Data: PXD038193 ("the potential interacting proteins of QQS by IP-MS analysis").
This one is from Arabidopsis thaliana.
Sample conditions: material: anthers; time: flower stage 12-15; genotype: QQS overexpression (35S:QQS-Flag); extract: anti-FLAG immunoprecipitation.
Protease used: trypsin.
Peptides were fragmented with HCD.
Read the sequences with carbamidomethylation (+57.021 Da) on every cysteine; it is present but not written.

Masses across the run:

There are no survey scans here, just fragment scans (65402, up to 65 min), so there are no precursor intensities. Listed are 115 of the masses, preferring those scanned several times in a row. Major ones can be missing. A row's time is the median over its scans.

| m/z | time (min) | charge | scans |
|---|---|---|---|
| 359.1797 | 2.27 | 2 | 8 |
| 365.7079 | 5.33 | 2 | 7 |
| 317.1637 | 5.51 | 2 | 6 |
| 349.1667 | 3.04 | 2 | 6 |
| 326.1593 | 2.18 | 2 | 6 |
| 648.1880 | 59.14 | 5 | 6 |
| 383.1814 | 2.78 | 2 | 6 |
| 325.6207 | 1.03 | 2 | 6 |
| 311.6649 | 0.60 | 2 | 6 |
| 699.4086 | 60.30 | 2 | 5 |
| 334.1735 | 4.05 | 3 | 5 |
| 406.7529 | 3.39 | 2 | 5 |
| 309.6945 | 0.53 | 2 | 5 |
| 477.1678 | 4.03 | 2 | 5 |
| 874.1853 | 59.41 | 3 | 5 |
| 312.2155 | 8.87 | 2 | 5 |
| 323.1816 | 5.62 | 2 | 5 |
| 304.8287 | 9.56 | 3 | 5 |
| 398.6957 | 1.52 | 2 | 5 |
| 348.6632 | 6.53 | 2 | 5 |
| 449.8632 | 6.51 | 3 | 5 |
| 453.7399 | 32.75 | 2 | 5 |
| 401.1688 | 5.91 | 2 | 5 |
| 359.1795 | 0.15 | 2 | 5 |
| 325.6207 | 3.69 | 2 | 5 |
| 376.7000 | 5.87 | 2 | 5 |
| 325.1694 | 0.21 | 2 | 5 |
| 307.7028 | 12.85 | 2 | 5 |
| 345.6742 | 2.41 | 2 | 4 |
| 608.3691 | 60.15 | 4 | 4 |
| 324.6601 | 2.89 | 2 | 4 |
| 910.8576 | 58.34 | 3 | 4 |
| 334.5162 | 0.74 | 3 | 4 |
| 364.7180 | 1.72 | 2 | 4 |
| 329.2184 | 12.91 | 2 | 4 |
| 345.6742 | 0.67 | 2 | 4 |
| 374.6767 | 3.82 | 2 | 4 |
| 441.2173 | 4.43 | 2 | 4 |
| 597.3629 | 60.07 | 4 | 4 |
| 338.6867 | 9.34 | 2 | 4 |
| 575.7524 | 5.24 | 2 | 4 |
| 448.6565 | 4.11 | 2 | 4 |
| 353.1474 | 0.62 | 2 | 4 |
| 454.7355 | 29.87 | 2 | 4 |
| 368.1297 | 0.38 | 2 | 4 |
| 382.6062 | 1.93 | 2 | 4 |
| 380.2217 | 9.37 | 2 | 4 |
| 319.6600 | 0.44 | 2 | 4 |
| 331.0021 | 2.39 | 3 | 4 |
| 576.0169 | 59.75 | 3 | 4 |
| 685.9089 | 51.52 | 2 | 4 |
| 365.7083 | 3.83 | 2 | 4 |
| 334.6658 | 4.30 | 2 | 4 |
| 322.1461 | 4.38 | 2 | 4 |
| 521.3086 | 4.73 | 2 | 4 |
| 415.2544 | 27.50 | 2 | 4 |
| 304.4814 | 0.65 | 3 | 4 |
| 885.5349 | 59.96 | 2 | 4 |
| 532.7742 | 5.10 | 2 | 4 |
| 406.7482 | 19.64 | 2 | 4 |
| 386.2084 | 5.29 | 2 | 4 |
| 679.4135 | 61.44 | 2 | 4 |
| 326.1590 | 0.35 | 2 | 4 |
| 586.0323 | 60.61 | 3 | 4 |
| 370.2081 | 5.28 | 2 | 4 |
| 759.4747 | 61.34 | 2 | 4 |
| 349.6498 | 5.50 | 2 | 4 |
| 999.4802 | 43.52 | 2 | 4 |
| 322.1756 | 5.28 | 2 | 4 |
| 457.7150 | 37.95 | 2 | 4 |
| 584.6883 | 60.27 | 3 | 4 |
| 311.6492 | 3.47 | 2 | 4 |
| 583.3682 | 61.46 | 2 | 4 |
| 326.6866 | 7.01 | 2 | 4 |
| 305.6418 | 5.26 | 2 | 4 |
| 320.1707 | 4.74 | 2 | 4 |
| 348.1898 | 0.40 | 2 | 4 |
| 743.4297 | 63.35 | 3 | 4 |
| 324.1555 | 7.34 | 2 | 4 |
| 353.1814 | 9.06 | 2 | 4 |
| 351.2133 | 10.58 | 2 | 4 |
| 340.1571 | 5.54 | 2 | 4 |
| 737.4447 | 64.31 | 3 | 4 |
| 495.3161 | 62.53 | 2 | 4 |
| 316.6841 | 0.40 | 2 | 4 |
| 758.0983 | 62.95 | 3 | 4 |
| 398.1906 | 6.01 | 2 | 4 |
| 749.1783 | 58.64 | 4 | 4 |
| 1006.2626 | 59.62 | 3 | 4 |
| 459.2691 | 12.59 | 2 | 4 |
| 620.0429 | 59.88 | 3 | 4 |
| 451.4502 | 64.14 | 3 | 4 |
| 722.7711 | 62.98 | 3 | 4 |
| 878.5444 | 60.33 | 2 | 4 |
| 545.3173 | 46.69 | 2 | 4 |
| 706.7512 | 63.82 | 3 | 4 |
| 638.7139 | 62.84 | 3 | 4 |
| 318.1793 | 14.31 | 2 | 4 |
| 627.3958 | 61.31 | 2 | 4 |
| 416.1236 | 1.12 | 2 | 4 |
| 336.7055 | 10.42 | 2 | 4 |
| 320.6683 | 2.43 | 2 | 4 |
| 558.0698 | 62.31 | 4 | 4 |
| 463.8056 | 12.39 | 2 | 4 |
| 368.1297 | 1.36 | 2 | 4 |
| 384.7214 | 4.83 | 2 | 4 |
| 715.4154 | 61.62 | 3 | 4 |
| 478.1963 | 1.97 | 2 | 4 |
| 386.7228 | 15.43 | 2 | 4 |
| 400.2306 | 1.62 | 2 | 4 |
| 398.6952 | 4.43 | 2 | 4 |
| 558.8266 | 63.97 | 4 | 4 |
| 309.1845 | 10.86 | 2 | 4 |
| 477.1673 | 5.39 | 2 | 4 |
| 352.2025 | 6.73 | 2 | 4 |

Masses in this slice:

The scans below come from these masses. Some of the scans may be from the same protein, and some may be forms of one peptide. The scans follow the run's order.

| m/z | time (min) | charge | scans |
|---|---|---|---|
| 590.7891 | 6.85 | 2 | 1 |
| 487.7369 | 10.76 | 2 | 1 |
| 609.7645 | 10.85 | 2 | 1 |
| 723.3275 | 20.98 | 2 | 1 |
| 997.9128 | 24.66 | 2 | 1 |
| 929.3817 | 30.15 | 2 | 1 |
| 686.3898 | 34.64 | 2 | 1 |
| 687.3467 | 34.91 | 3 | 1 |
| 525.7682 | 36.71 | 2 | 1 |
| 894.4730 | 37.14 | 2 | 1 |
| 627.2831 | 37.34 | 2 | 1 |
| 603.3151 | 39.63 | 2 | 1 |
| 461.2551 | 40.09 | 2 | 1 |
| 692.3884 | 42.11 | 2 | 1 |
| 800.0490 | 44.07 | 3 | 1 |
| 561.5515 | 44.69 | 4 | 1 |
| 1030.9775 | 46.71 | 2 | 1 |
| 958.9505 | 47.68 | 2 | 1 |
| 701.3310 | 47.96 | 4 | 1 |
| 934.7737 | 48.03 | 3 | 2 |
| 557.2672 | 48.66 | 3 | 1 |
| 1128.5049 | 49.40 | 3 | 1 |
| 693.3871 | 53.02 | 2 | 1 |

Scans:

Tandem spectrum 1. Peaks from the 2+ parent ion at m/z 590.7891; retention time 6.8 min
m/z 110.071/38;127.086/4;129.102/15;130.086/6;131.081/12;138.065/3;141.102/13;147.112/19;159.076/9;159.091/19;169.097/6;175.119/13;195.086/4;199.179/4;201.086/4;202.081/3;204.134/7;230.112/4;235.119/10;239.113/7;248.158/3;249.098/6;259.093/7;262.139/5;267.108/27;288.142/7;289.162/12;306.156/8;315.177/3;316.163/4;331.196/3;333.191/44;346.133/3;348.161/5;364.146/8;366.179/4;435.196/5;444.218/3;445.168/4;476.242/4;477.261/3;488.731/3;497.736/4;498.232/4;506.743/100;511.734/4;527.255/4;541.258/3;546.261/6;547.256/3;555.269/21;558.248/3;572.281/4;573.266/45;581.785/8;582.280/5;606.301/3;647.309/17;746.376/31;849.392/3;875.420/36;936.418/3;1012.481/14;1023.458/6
Plausible peptides:
- APHEVTQENR (99%)
Protein: Exportin-2 (CAS, Q9ZPY7)
Matched peaks:
110.071  imm H
141.102  a2
169.097  b2
175.119  y1
230.112  int TQ
235.119  int PH
239.113  int HE-28
249.098  int HE-18
267.108  int HE
288.142  b3-18
289.162  y2
306.156  b3
366.179  int HEV
435.196  b4
497.736  y8-18(2+)
498.232  y8-17(2+)
506.743  y8(2+)
546.261  y4
555.269  y9(2+)
581.785  prec-18(2+)
582.280  prec-17(2+)
647.309  y5
746.376  y6
875.420  y7
1012.481  y8

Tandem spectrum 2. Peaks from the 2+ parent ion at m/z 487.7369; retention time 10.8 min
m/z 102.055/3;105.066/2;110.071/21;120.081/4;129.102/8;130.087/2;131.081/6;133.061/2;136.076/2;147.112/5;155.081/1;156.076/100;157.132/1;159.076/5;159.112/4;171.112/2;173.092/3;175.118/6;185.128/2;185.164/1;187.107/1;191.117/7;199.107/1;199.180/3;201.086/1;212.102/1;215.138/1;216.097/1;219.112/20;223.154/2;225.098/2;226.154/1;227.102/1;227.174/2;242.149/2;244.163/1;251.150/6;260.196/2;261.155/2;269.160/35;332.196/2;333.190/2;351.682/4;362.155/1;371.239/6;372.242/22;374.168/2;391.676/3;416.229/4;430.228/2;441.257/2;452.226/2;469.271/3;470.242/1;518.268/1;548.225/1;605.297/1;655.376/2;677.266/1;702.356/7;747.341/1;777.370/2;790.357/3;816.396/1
Plausible peptides:
- SANPSANWK (90%)
Protein: Exportin-2 (CAS, Q9ZPY7)
Matched peaks:
129.102  y1-18
130.087  y1-17
131.081  a2
147.112  y1
159.076  b2
333.190  y2
351.682  y6(2+)
518.268  y4
605.297  y5
702.356  y6
816.396  y7

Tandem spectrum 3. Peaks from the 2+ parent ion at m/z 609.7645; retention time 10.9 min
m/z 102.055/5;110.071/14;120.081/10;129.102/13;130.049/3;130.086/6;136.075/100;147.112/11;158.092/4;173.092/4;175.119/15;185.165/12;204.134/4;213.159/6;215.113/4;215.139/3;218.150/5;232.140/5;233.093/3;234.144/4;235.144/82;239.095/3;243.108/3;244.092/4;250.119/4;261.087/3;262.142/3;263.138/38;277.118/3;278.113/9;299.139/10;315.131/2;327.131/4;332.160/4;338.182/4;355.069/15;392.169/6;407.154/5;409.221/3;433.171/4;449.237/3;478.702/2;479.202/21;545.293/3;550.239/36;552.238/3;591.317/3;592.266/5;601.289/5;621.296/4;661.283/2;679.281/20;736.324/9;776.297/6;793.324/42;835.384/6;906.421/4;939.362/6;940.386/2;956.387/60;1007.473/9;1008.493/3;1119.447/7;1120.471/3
Plausible peptides:
- VYYNEASCGR (99%)
Protein: Tubulin beta-3 chain (TUBB3, Q9ASR0) (or a close relative)
Matched peaks:
102.055  imm E
136.075  imm Y
158.092  y1-17
175.119  y1
215.113  y2-17
232.140  y2
235.144  a2
244.092  int NE
250.119  int YN-28
263.138  b2
278.113  int YN
299.139  int YY-28
315.131  int NEA
327.131  int YY
392.169  y3
407.154  int YNE
478.702  y8(2+)
479.202  y4
550.239  y5
679.281  y6
776.297  y7-17
793.324  y7
939.362  y8-17
956.387  y8
1119.447  y9

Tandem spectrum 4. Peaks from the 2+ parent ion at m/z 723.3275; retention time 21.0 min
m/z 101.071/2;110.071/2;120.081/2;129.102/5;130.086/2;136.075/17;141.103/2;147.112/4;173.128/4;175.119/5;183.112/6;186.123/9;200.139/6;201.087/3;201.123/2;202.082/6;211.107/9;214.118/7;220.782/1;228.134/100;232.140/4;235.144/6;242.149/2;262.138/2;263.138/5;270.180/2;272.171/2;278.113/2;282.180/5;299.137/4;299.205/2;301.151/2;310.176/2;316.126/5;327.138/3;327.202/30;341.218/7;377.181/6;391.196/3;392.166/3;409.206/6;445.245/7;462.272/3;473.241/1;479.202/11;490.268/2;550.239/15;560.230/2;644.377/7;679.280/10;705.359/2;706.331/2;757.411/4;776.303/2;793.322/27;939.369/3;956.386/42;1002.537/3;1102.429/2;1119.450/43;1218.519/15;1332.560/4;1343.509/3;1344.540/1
Relative to scan 3, the neutral mass is about 227.13 Da heavier. Recurring here: that scan's y2, y3, y4, y5, y6, y7, y8 and y9. Moved by the same mass: that scan's b2 to 490.268 (b4 here).
Plausible peptides:
- INVYYNEASCGR (99%)
Protein: Tubulin beta-3 chain (TUBB3, Q9ASR0)
Matched peaks:
136.075  imm Y
175.119  y1
186.123  int NV-28
200.139  a2
201.087  int EA
211.107  b2-17
214.118  int NV
228.134  b2
232.140  y2
235.144  int VY-28
263.138  int VY
278.113  int YN
299.205  a3
310.176  b3-17
327.202  b3
377.181  int NVY
392.166  y3
462.272  a4
473.241  b4-17
479.202  y4
490.268  b4
550.239  y5
560.230  y9(2+)
679.280  y6
776.303  y7-17
793.322  y7
939.369  y8-17
956.386  y8
1102.429  y9-17
1119.450  y9
1218.519  y10
1332.560  y11

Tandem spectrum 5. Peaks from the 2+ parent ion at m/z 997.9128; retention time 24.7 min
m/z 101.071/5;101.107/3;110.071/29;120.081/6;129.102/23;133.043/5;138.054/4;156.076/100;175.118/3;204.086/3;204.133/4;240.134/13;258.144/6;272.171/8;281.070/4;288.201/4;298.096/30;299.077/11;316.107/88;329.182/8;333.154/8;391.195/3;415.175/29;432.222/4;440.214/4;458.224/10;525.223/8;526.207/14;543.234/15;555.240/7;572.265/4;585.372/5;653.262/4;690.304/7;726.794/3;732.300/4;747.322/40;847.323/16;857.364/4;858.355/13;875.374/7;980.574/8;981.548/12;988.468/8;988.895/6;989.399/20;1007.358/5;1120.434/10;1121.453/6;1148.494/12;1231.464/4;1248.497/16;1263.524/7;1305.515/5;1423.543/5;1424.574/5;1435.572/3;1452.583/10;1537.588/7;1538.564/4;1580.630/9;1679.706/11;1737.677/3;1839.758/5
Plausible peptides:
- KEAENCDCLQGFQVCH (99%)
Protein: Tubulin beta-3 chain (TUBB3, Q9ASR0) (or a close relative)
Matched peaks:
101.071  imm Q
101.107  a1
110.071  imm H
120.081  imm F
133.043  imm C(cam)
156.076  y1
240.134  b2-18
258.144  b2
298.096  y2-18
316.107  y2
329.182  b3
333.154  int QGF
415.175  y3
432.222  int GFQV
440.214  b4-18
458.224  b4
525.223  y4-18
526.207  y4-17
543.234  y4
555.240  b5-17
572.265  b5
653.262  b11(2+)
690.304  y5
726.794  b12(2+)
732.300  b6
747.322  y6
847.323  b7
858.355  y7-17
875.374  y7
988.468  y8
988.895  prec-18(2+)
989.399  prec-17(2+)
1007.358  b8
1120.434  b9
1148.494  y9
1231.464  b10-17
1248.497  b10
1263.524  y10
1305.515  b11
1423.543  y11
1435.572  b12-17
1452.583  b12
1537.588  y12
1580.630  b13
1679.706  b14
1737.677  y14
1839.758  b15

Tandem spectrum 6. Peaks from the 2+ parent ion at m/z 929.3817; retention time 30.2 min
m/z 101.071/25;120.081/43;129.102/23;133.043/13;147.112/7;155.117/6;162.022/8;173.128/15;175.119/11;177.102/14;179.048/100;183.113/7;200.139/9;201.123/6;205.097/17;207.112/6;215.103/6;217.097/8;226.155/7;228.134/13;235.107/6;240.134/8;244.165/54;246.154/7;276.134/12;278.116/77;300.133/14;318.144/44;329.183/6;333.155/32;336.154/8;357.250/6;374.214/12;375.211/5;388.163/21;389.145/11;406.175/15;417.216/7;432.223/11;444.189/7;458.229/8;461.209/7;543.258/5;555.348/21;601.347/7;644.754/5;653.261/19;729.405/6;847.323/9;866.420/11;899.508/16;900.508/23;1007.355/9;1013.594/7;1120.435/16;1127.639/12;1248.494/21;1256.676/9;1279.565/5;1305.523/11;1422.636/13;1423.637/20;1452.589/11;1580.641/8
Compared with scan 5, this peptide measures about 137.06 Da lighter. The peaks in common include scan 5's b7, b8, b9, b10, b11, b11(2+), b12 and b13. Moved by the same mass: scan 5's y2 to 179.048 (y1 here), y3 to 278.116 (y2 here), y4 to 406.175 (y3 here).
Plausible peptides:
- KEAENCDCLQGFQVC (99%)
Protein: Tubulin beta-3 chain (TUBB3, Q9ASR0) (or a close relative)
Matched peaks:
101.071  imm Q
120.081  imm F
133.043  imm C(cam)
179.048  y1
240.134  b2-18
278.116  y2
329.183  b3
333.155  int QGF
388.163  y3-18
389.145  y3-17
406.175  y3
432.223  int GFQV
458.229  b4
644.754  b11-17(2+)
653.261  b11(2+)
847.323  b7
1007.355  b8
1120.435  b9
1248.494  b10
1305.523  b11
1452.589  b12
1580.641  b13

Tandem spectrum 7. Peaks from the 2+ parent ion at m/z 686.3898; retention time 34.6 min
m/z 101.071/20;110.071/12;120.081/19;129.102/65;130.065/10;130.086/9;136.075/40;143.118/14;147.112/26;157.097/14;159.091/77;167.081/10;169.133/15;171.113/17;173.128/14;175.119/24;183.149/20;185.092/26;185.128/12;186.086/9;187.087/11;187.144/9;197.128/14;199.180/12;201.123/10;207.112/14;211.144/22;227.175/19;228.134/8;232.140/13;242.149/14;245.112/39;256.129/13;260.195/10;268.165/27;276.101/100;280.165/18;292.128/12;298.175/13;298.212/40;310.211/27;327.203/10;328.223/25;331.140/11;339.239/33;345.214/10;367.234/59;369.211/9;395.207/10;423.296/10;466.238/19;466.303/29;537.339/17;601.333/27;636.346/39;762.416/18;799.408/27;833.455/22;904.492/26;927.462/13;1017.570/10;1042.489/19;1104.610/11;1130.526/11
Plausible peptides:
- VAPSLAAGCTAILK (99%)
Protein: Aminoaldehyde dehydrogenase ALDH10A8, chloroplastic (ALDH10A8, Q9S795) (or a close relative)
Matched peaks:
129.102  y1-18
130.086  y1-17
143.118  a2
147.112  y1
171.113  b2
260.195  y2
268.165  b3
601.333  y12(2+)
762.416  y7
833.455  y8
904.492  y9
1017.570  y10
1104.610  y11

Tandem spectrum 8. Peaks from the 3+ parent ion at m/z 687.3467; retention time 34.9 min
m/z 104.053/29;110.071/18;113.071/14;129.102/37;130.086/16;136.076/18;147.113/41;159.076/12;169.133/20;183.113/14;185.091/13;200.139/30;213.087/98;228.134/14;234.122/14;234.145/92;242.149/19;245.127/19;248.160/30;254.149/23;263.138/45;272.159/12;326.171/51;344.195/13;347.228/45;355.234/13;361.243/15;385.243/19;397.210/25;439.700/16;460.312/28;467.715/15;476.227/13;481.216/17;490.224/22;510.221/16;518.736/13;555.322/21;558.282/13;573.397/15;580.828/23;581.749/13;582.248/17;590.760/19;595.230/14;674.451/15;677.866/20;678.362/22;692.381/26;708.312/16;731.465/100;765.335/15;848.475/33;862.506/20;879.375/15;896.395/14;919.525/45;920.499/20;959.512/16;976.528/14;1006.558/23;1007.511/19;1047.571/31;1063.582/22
Plausible peptides:
- QVCHSLGGGTGSGMGTLLISK (99%)
Protein: Tubulin beta-3 chain (TUBB3, Q9ASR0) (or a close relative)
Matched peaks:
104.053  imm M
110.071  imm H
129.102  y1-18
130.086  y1-17
147.113  y1
159.076  int GT
200.139  a2
228.134  b2
234.145  y2
254.149  int GTL-18
272.159  int GTL
347.228  y3
385.243  int GTLL
439.700  b9-18(2+)
460.312  y4
490.224  b10-18(2+)
518.736  b11-18(2+)
573.397  y5
590.760  b13-18(2+)
595.230  b5-17
708.312  b6-17
731.465  y7
765.335  b7-17
862.506  y8
879.375  b9-17
896.395  b9
919.525  y9
1006.558  y10
1063.582  y11

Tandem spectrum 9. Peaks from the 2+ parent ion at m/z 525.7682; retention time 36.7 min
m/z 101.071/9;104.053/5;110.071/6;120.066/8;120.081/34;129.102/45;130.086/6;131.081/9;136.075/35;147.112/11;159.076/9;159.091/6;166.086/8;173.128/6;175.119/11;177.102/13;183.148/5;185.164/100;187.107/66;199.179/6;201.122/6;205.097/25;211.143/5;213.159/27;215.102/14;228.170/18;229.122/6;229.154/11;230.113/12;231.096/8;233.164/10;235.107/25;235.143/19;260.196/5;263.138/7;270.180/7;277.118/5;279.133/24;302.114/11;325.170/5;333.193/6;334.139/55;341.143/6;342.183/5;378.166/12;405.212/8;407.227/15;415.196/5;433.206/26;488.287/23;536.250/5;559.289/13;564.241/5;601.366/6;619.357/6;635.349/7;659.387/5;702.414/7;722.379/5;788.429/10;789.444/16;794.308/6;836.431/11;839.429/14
Plausible peptides:
- DVNSFPMLK (99%)
Protein: Exportin-2 (CAS, Q9ZPY7)
Matched peaks:
104.053  imm M
120.081  imm F
129.102  y1-18
130.086  y1-17
147.112  y1
187.107  a2
215.102  b2
260.196  y2
342.183  int PML
488.287  y4
635.349  y5
722.379  y6
836.431  y7

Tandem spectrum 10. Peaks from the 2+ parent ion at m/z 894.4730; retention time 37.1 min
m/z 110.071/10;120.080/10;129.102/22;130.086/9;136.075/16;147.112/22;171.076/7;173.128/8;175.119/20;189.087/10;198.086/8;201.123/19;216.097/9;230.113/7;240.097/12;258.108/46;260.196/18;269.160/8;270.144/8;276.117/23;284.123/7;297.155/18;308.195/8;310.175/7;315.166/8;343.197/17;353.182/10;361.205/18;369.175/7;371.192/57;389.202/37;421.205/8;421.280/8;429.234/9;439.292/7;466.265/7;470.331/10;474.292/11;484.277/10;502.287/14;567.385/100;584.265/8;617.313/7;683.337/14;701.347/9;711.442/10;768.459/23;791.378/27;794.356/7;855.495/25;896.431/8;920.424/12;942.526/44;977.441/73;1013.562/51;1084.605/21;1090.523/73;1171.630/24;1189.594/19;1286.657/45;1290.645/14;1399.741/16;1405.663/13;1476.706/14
Plausible peptides:
- TSSLIDSAASSGGSPPILK (99%)
Protein: Exportin-2 (CAS, Q9ZPY7)
Matched peaks:
129.102  y1-18
130.086  y1-17
147.112  y1
171.076  b2-18
173.128  int SL-28
189.087  b2
201.123  int SL
230.113  int SAA
258.108  b3-18
260.196  y2
276.117  b3
308.195  int PPI
361.205  a4
371.192  b4-18
389.202  b4
421.280  int PPIL
429.234  int SLID
470.331  y4
474.292  a5
484.277  b5-18
502.287  b5
567.385  y5
617.313  b6
711.442  y7
768.459  y8
855.495  y9
942.526  y10
1013.562  y11
1084.605  y12
1171.630  y13
1286.657  y14
1399.741  y15

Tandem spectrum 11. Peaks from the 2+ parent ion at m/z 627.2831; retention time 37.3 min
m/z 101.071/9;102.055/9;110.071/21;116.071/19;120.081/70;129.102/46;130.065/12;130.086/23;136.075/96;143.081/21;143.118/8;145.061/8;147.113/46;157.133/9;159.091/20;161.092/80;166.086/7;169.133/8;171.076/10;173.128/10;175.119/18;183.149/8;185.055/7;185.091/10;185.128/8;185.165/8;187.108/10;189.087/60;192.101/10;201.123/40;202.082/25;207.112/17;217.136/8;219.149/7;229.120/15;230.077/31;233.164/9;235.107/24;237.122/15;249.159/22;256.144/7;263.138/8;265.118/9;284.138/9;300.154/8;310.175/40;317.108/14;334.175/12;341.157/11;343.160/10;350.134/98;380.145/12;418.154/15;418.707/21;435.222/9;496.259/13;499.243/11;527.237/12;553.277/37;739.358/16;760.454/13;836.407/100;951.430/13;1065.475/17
Plausible peptides:
- TSNDPWGWYK (99%)
Protein: Aminoaldehyde dehydrogenase ALDH10A8, chloroplastic (ALDH10A8, Q9S795)
Matched peaks:
129.102  y1-18
130.086  y1-17
136.075  imm Y
147.113  y1
159.091  imm W
161.092  a2
171.076  b2-18
189.087  b2
202.082  int SN
230.077  int ND
256.144  int PW-28
284.138  int PW
310.175  y2
317.108  int SND
341.157  int PWG
418.154  b4
418.707  y6(2+)
496.259  y3
527.237  int PWGW
553.277  y4
739.358  y5
836.407  y6
951.430  y7
1065.475  y8

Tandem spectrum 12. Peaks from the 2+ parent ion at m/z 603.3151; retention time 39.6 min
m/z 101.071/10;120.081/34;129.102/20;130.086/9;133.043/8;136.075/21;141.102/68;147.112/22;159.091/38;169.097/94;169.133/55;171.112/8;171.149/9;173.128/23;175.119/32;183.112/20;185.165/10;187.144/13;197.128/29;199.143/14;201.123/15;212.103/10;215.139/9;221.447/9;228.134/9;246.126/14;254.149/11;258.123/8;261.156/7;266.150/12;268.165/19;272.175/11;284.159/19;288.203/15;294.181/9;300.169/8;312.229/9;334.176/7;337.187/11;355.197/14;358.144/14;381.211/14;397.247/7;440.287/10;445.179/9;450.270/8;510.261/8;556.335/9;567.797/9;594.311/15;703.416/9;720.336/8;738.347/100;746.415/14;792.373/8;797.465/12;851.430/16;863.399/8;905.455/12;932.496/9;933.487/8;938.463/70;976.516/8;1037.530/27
Plausible peptides:
- APVSLPMESFK (99%)
Protein: Aminoaldehyde dehydrogenase ALDH10A8, chloroplastic (ALDH10A8, Q9S795)
Matched peaks:
120.081  imm F
129.102  y1-18
130.086  y1-17
141.102  a2
147.112  y1
169.097  b2
169.133  int PV-28
173.128  int SL-28
183.112  int SL-18
197.128  int PV
201.123  int SL
266.150  int PVS-18
268.165  b3
284.159  int PVS
294.181  y2
337.187  b4-18
355.197  b4
358.144  int PME
381.211  y3
397.247  int PVSL
450.270  b5-18
567.797  y10(2+)
594.311  prec-18(2+)
720.336  y6-18
738.347  y6
851.430  y7
938.463  y8
1037.530  y9

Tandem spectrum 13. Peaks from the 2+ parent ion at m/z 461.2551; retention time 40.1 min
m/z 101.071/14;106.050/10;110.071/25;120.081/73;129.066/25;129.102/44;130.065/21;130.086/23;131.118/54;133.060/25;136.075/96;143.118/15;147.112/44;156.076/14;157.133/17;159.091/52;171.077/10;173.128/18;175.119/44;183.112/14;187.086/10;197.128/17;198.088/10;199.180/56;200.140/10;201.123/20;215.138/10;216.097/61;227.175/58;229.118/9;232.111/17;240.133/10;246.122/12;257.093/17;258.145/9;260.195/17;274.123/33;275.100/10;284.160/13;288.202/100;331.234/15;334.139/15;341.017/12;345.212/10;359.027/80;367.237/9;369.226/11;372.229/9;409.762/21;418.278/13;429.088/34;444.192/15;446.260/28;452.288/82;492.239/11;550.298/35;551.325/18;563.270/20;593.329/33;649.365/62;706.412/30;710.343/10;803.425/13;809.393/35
Plausible peptides:
- TNLFDALK (99%)
Protein: Exportin-2 (CAS, Q9ZPY7)
Matched peaks:
120.081  imm F
129.102  y1-18
130.086  y1-17
147.112  y1
198.088  b2-18
216.097  b2
260.195  y2
331.234  y3
446.260  y4
593.329  y5
706.412  y6
803.425  y7-17

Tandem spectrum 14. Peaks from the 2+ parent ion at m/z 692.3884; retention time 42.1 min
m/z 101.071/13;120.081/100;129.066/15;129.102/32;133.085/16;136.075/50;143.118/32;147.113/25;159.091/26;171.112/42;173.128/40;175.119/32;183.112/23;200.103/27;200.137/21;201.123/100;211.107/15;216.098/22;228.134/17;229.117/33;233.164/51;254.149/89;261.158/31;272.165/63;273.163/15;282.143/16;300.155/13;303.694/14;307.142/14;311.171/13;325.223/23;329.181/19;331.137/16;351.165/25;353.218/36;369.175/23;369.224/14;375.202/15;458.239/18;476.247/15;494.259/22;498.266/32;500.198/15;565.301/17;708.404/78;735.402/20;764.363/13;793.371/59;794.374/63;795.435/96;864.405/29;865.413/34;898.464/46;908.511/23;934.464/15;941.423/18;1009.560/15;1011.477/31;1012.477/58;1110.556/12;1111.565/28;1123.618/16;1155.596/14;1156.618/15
Plausible peptides:
- FLNTLSPIPEPR (99%)
Protein: Exportin-2 (CAS, Q9ZPY7)
Matched peaks:
120.081  imm F
175.119  y1
233.164  a2
261.158  b2
311.171  int LNT-18
329.181  int LNT
375.202  b3
458.239  b4-18
476.247  b4
498.266  y4
708.404  y6
795.435  y7
908.511  y8
1009.560  y9
1123.618  y10

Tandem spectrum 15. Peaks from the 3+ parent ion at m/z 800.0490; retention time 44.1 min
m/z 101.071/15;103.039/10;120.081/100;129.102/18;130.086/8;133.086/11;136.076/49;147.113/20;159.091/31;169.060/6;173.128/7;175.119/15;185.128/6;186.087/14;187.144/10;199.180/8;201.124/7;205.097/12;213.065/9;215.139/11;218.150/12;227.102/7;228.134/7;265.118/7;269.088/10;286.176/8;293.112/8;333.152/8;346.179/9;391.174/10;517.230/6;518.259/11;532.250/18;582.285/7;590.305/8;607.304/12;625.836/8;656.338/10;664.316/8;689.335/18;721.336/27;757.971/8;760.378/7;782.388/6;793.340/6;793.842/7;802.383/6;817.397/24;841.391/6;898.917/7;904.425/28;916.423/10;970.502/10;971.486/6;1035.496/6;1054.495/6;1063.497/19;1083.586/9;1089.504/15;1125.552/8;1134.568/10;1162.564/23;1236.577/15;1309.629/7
Plausible peptides:
- GQTFRPDNFVFGQSGAGNNWAK (99%)
Protein: Tubulin beta-3 chain (TUBB3, Q9ASR0)
Matched peaks:
101.071  imm Q
120.081  imm F
129.102  y1-18
130.086  y1-17
147.113  y1
159.091  imm W
169.060  b2-17
186.087  b2
201.124  y2-17
205.097  int FG
218.150  y2
532.250  b9(2+)
590.305  b5
689.335  y6
760.378  y7
802.383  b7
817.397  y8
904.425  y9
916.423  b8
1035.496  a9
1063.497  b9
1089.504  y11
1134.568  a10
1162.564  b10
1236.577  y12
1309.629  b11

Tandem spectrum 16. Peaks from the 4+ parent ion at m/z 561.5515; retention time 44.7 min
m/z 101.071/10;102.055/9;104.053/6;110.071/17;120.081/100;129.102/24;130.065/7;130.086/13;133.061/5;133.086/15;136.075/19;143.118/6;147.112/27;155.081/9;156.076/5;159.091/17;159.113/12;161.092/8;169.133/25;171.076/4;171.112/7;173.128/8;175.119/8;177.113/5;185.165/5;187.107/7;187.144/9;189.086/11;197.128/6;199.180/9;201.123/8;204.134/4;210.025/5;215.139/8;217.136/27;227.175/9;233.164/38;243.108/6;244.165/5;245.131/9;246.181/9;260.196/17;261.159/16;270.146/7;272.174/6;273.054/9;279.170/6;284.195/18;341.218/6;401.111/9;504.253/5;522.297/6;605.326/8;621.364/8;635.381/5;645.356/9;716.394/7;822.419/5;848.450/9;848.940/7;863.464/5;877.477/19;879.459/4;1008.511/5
Plausible peptides:
- FLTSVSTSVHHALFAGDNVIK (90%)
Protein: Exportin-2 (CAS, Q9ZPY7)
Matched peaks:
110.071  imm H
120.081  imm F
129.102  y1-18
130.086  y1-17
147.112  y1
233.164  a2
260.196  y2
261.159  b2
645.356  y6
716.394  y7
848.450  y16(2+)
863.464  y8

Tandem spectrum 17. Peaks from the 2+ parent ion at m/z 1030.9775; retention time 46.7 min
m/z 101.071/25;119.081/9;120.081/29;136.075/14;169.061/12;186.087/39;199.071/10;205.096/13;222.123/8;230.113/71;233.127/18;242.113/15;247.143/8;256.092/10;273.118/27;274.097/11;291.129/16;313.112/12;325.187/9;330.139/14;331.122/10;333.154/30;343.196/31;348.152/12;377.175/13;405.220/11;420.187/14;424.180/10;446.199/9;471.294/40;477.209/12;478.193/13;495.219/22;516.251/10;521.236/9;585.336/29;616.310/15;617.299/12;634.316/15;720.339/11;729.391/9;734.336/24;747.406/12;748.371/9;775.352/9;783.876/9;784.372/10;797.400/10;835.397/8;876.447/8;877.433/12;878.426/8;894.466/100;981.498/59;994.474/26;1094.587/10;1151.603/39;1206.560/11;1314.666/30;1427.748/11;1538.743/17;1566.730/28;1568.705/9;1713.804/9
Plausible peptides:
- SGPYGQTFRPDNFVFGQSG (90%)
Protein: Tubulin beta-3 chain (TUBB3, Q9ASR0)
Matched peaks:
101.071  imm Q
120.081  imm F
136.075  imm Y
242.113  b3
273.118  y3-18
291.129  y3
330.139  y4-18
331.122  y4-17
333.154  int FGQ
348.152  y4
420.187  int FGQS
477.209  y5-18
478.193  y5-17
495.219  y5
720.339  int PDNFVF
734.336  b13(2+)
775.352  b14-17(2+)
783.876  b14(2+)
784.372  b14(2+) 13C
994.474  b9
1206.560  b11
1538.743  a14
1566.730  b14
1713.804  b15

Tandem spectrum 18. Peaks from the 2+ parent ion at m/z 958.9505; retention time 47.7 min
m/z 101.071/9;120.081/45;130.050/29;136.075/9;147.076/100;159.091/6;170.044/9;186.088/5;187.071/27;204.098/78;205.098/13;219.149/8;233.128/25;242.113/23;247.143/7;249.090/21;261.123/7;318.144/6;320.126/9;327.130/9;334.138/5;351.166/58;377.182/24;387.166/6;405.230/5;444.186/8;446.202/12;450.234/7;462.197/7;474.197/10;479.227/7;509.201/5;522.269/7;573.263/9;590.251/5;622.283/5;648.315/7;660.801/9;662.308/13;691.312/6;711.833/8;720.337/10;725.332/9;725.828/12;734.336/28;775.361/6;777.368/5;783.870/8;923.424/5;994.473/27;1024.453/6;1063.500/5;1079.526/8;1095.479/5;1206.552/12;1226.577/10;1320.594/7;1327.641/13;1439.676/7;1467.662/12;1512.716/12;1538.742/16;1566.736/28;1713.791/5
Relative to scan 17, this peptide measures about 144.05 Da lighter. Recurring here: scan 17's b3, b9, b11, b13(2+), b14, b14(2+) and b15. Shifted by that mass: that scan's y3 to 147.076 (y1 here), y4 to 204.098 (y2 here), y5 to 351.166 (y3 here).
Plausible peptides:
- SGPYGQTFRPDNFVFGQ (99%)
Protein: Tubulin beta-3 chain (TUBB3, Q9ASR0)
Matched peaks:
101.071  imm Q
120.081  imm F
130.050  y1-17
136.075  imm Y
147.076  y1
186.088  y2-18
187.071  y2-17
204.098  y2
205.098  int FG
219.149  int FV-28
233.128  int PY-28
242.113  b3
247.143  int FV
261.123  int PY
318.144  int GPY
327.130  int PDN
334.138  y3-17
351.166  y3
377.182  int QTF
387.166  b4-18
444.186  b5-18
446.202  int PYGQ
450.234  y4
462.197  b5
474.197  int PDNF
573.263  int PDNFV
590.251  b6
660.801  b12(2+)
720.337  int PDNFVF
725.332  b13-18(2+)
725.828  b13-17(2+)
734.336  b13(2+)
775.361  b14-17(2+)
783.870  b14(2+)
923.424  y8
994.473  b9
1079.526  y9
1206.552  b11
1320.594  b12
1327.641  y11
1439.676  a13
1467.662  b13
1512.716  y13
1538.742  a14
1566.736  b14
1713.791  b15

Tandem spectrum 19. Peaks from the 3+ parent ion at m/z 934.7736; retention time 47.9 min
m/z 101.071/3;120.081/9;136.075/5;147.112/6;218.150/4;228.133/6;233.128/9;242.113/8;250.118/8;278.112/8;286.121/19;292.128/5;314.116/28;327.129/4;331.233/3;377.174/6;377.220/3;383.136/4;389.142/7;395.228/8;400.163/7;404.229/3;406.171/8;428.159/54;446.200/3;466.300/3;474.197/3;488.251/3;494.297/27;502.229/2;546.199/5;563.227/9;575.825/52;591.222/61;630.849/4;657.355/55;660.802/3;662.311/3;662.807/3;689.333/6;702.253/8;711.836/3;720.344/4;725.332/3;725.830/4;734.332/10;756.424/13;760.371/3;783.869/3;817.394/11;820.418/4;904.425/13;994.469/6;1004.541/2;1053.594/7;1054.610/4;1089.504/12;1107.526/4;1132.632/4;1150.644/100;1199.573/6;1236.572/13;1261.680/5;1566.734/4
Against scan 15, this peptide measures about 404.17 Da heavier. Recurring here: scan 15's y1, y2, y6, y7, y8, y9, y11 and y12. Moved by the same mass, divided by the ion's charge: that scan's b5 to 994.469 (b9 here), b9(2+) to 734.332 (b13(2+) here), b10 to 1566.734 (b14 here).
Plausible peptides:
- SGPYGQTFRPDNFVFGQSGAGNNWAK (99%)
Protein: Tubulin beta-3 chain (TUBB3, Q9ASR0)
Matched peaks:
101.071  imm Q
120.081  imm F
136.075  imm Y
147.112  y1
218.150  y2
242.113  b3
404.229  y3
660.802  b12(2+)
689.333  y6
725.332  b13-18(2+)
725.830  b13-18(2+) 13C
734.332  b13(2+)
760.371  y7
783.869  b14(2+)
817.394  y8
904.425  y9
994.469  b9
1089.504  y11
1199.573  y22(2+)
1236.572  y12
1566.734  b14

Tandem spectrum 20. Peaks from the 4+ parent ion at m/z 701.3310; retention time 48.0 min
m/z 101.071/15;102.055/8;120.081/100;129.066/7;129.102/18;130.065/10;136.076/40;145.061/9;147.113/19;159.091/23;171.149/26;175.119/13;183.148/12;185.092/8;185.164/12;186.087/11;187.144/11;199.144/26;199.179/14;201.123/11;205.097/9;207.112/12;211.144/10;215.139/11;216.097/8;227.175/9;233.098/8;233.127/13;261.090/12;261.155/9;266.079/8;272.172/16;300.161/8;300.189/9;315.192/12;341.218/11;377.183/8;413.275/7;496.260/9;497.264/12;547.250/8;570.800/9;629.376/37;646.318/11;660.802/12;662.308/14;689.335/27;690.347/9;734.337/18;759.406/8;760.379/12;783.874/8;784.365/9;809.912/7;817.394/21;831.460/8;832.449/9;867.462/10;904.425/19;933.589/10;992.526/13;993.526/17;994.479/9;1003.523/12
Same neutral mass as scan 19, in a different charge state and at about the same time. Shared peaks include scan 19's b12(2+), b13(2+), b14(2+), y1, y6, y7, y8 and y9.
Plausible peptides:
- SGPYGQTFRPDNFVFGQSGAGNNWAK (90%)
Protein: Tubulin beta-3 chain (TUBB3, Q9ASR0)
Matched peaks:
101.071  imm Q
120.081  imm F
129.102  y1-18
136.076  imm Y
145.061  b2
147.113  y1
159.091  imm W
186.087  int GAG
201.123  y2-17
216.097  int SGA
377.183  int QTF
547.250  int PYGQT
660.802  b12(2+)
689.335  y6
734.337  b13(2+)
760.379  y7
783.874  b14(2+)
817.394  y8
904.425  y9
994.479  b9

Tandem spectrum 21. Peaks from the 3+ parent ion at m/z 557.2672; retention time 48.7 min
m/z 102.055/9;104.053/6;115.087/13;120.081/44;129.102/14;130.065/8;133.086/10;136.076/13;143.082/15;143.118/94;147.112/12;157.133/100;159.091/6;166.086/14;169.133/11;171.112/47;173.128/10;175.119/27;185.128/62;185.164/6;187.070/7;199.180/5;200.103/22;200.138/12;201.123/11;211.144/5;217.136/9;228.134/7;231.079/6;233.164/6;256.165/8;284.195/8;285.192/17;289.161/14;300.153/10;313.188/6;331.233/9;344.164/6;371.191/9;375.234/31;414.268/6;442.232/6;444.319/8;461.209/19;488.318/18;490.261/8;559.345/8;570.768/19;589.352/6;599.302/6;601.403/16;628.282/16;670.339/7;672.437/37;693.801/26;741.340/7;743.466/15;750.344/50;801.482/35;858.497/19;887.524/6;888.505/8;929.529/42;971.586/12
Plausible peptides:
- AVLMDLEPGTMDSLR and a sodium ion in place of a proton (+21.982 Da), position not fixed by the fragments (45%)
- AVLMDLEPGTMDSIR and a sodium ion in place of a proton (+21.982 Da), position not fixed by the fragments (45%)
Leucine and isoleucine cannot be told apart here.
Protein: Tubulin beta-3 chain (TUBB3, Q9ASR0) (or a close relative)
Matched peaks, taking the likeliest candidate:
104.053  imm M
143.118  a2
171.112  b2
175.119  y1
284.195  b3
375.234  y3
490.261  y4
570.768  y10(2+)
628.282  y11(2+)
693.801  y12(2+)
741.340  y13-18(2+)
750.344  y13(2+)

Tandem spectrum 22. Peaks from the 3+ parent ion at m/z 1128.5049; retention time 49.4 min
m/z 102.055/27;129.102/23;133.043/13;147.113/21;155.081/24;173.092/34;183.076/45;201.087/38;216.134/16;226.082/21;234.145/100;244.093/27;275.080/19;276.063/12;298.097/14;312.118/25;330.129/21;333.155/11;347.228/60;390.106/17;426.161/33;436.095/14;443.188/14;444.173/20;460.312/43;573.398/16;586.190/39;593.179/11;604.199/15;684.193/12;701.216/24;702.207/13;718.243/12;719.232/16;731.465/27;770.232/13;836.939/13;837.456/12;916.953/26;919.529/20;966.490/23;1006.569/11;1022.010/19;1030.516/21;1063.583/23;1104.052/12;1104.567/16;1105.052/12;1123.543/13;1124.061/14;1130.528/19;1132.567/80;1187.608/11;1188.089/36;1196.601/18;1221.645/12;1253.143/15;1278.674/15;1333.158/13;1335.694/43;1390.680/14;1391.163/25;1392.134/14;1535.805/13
Relative to scan 8, the neutral mass is about 1323.47 Da heavier. Recurring here: that scan's y2, y3, y4, y5, y7, y9, y10 and y11.
Plausible peptides:
- EAENCDCLQGFQVCHSLGGGTGSGMGTLLISK (99%)
Protein: Tubulin beta-3 chain (TUBB3, Q9ASR0) (or a close relative)
Matched peaks:
102.055  a1
129.102  y1-18
133.043  imm C(cam)
147.113  y1
173.092  a2
183.076  b2-18
201.087  b2
216.134  y2-18
226.082  int EN-18
234.145  y2
244.093  int EN
275.080  int NC
276.063  int CD
298.097  int CH
312.118  b3-18
330.129  b3
333.155  int QGF
347.228  y3
390.106  int NCD
426.161  b4-18
436.095  int CDC
444.173  b4
460.312  y4
573.398  y5
586.190  b5-18
604.199  b5
701.216  b6-18
702.207  b6-17
719.232  b6
731.465  y7
836.939  y18(2+)
916.953  y19(2+)
919.529  y9
966.490  y20(2+)
1006.569  y10
1022.010  y21-17(2+)
1030.516  y21(2+)
1063.583  y11
1104.052  y22(2+)
1123.543  y23-18(2+)
1124.061  y23-17(2+)
1132.567  y23(2+)
1188.089  y24-17(2+)
1196.601  y24(2+)
1221.645  y13
1253.143  y25(2+)
1278.674  y14
1333.158  y26(2+)
1335.694  y15
1390.680  y27(2+)
1535.805  y17

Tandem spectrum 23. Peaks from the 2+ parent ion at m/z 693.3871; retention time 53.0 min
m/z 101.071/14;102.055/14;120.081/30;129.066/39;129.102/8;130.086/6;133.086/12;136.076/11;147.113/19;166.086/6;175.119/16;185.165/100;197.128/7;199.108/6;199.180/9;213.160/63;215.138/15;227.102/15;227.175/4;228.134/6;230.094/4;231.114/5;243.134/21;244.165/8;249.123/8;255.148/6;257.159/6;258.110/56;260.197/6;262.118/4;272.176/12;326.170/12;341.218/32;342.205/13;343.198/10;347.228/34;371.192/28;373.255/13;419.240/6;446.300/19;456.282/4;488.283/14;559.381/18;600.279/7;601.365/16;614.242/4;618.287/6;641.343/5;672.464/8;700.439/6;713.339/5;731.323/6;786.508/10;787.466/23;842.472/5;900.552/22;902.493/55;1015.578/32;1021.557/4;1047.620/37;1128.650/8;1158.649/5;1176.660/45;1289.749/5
Plausible peptides:
- GAELIDSVLDVVR (99%)
Protein: Tubulin beta-3 chain (TUBB3, Q9ASR0) (or a close relative)
Matched peaks:
101.071  a2
102.055  imm E
129.066  b2
175.119  y1
257.159  y2-17
258.110  b3
342.205  y6-17(2+)
343.198  a4
371.192  b4
373.255  y3
488.283  y4
601.365  y5
700.439  y6
787.466  y7
902.493  y8
1015.578  y9

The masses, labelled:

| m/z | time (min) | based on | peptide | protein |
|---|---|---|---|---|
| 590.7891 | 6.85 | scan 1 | APHEVTQENR | CAS |
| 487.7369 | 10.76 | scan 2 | SANPSANWK | CAS |
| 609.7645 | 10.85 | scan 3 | VYYNEASCGR | TUBB3 (or a close relative) |
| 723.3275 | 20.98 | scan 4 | INVYYNEASCGR | TUBB3 |
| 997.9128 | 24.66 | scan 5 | KEAENCDCLQGFQVCH | TUBB3 (or a close relative) |
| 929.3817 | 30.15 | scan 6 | KEAENCDCLQGFQVC | TUBB3 (or a close relative) |
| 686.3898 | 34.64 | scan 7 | VAPSLAAGCTAILK | ALDH10A8 (or a close relative) |
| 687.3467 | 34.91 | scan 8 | QVCHSLGGGTGSGMGTLLISK | TUBB3 (or a close relative) |
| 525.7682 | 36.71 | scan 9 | DVNSFPMLK | CAS |
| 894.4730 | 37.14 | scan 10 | TSSLIDSAASSGGSPPILK | CAS |
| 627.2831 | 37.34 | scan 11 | TSNDPWGWYK | ALDH10A8 |
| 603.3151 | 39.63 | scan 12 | APVSLPMESFK | ALDH10A8 |
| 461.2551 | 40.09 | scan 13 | TNLFDALK | CAS |
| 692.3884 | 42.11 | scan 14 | FLNTLSPIPEPR | CAS |
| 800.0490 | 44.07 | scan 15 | GQTFRPDNFVFGQSGAGNNWAK | TUBB3 |
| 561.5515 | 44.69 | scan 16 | FLTSVSTSVHHALFAGDNVIK | CAS |
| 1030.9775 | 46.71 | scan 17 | SGPYGQTFRPDNFVFGQSG | TUBB3 |
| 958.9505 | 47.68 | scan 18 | SGPYGQTFRPDNFVFGQ | TUBB3 |
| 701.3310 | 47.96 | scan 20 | SGPYGQTFRPDNFVFGQSGAGNNWAK | TUBB3 |
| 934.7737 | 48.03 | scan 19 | SGPYGQTFRPDNFVFGQSGAGNNWAK | TUBB3 |
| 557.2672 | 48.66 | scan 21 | AVLMDLEPGTMDSLR + a sodium ion in place of a proton (+21.982 Da) (site open) (I or L uncertain) | TUBB3 (or a close relative) |
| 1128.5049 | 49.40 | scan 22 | EAENCDCLQGFQVCHSLGGGTGSGMGTLLISK | TUBB3 (or a close relative) |
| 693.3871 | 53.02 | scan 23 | GAELIDSVLDVVR | TUBB3 (or a close relative) |

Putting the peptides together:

- Scans 1, 2, 9, 10, 13, 14 and 16: 7 peptides of Exportin-2 (CAS, Q9ZPY7). These scans cover residues 15-26, 197-215, 328-348, 424-432, 477-485, 560-567 and 719-728 of its 972 residues.
- Scans 3, 4, 5, 6, 8, 15, 17, 18, 19, 20, 21, 22 and 23: 12 peptides of Tubulin beta-3 chain (TUBB3, Q9ASR0). These scans cover residues 47-58, 63-103 and 109-154 of its 450 residues. 7 of the peptides could also come from a close relative.
- Scans 7, 11 and 12: 3 peptides of Aminoaldehyde dehydrogenase ALDH10A8, chloroplastic (ALDH10A8, Q9S795). These scans cover residues 134-144, 172-185 and 489-498 of its 501 residues. 1 of the peptides could also come from a close relative.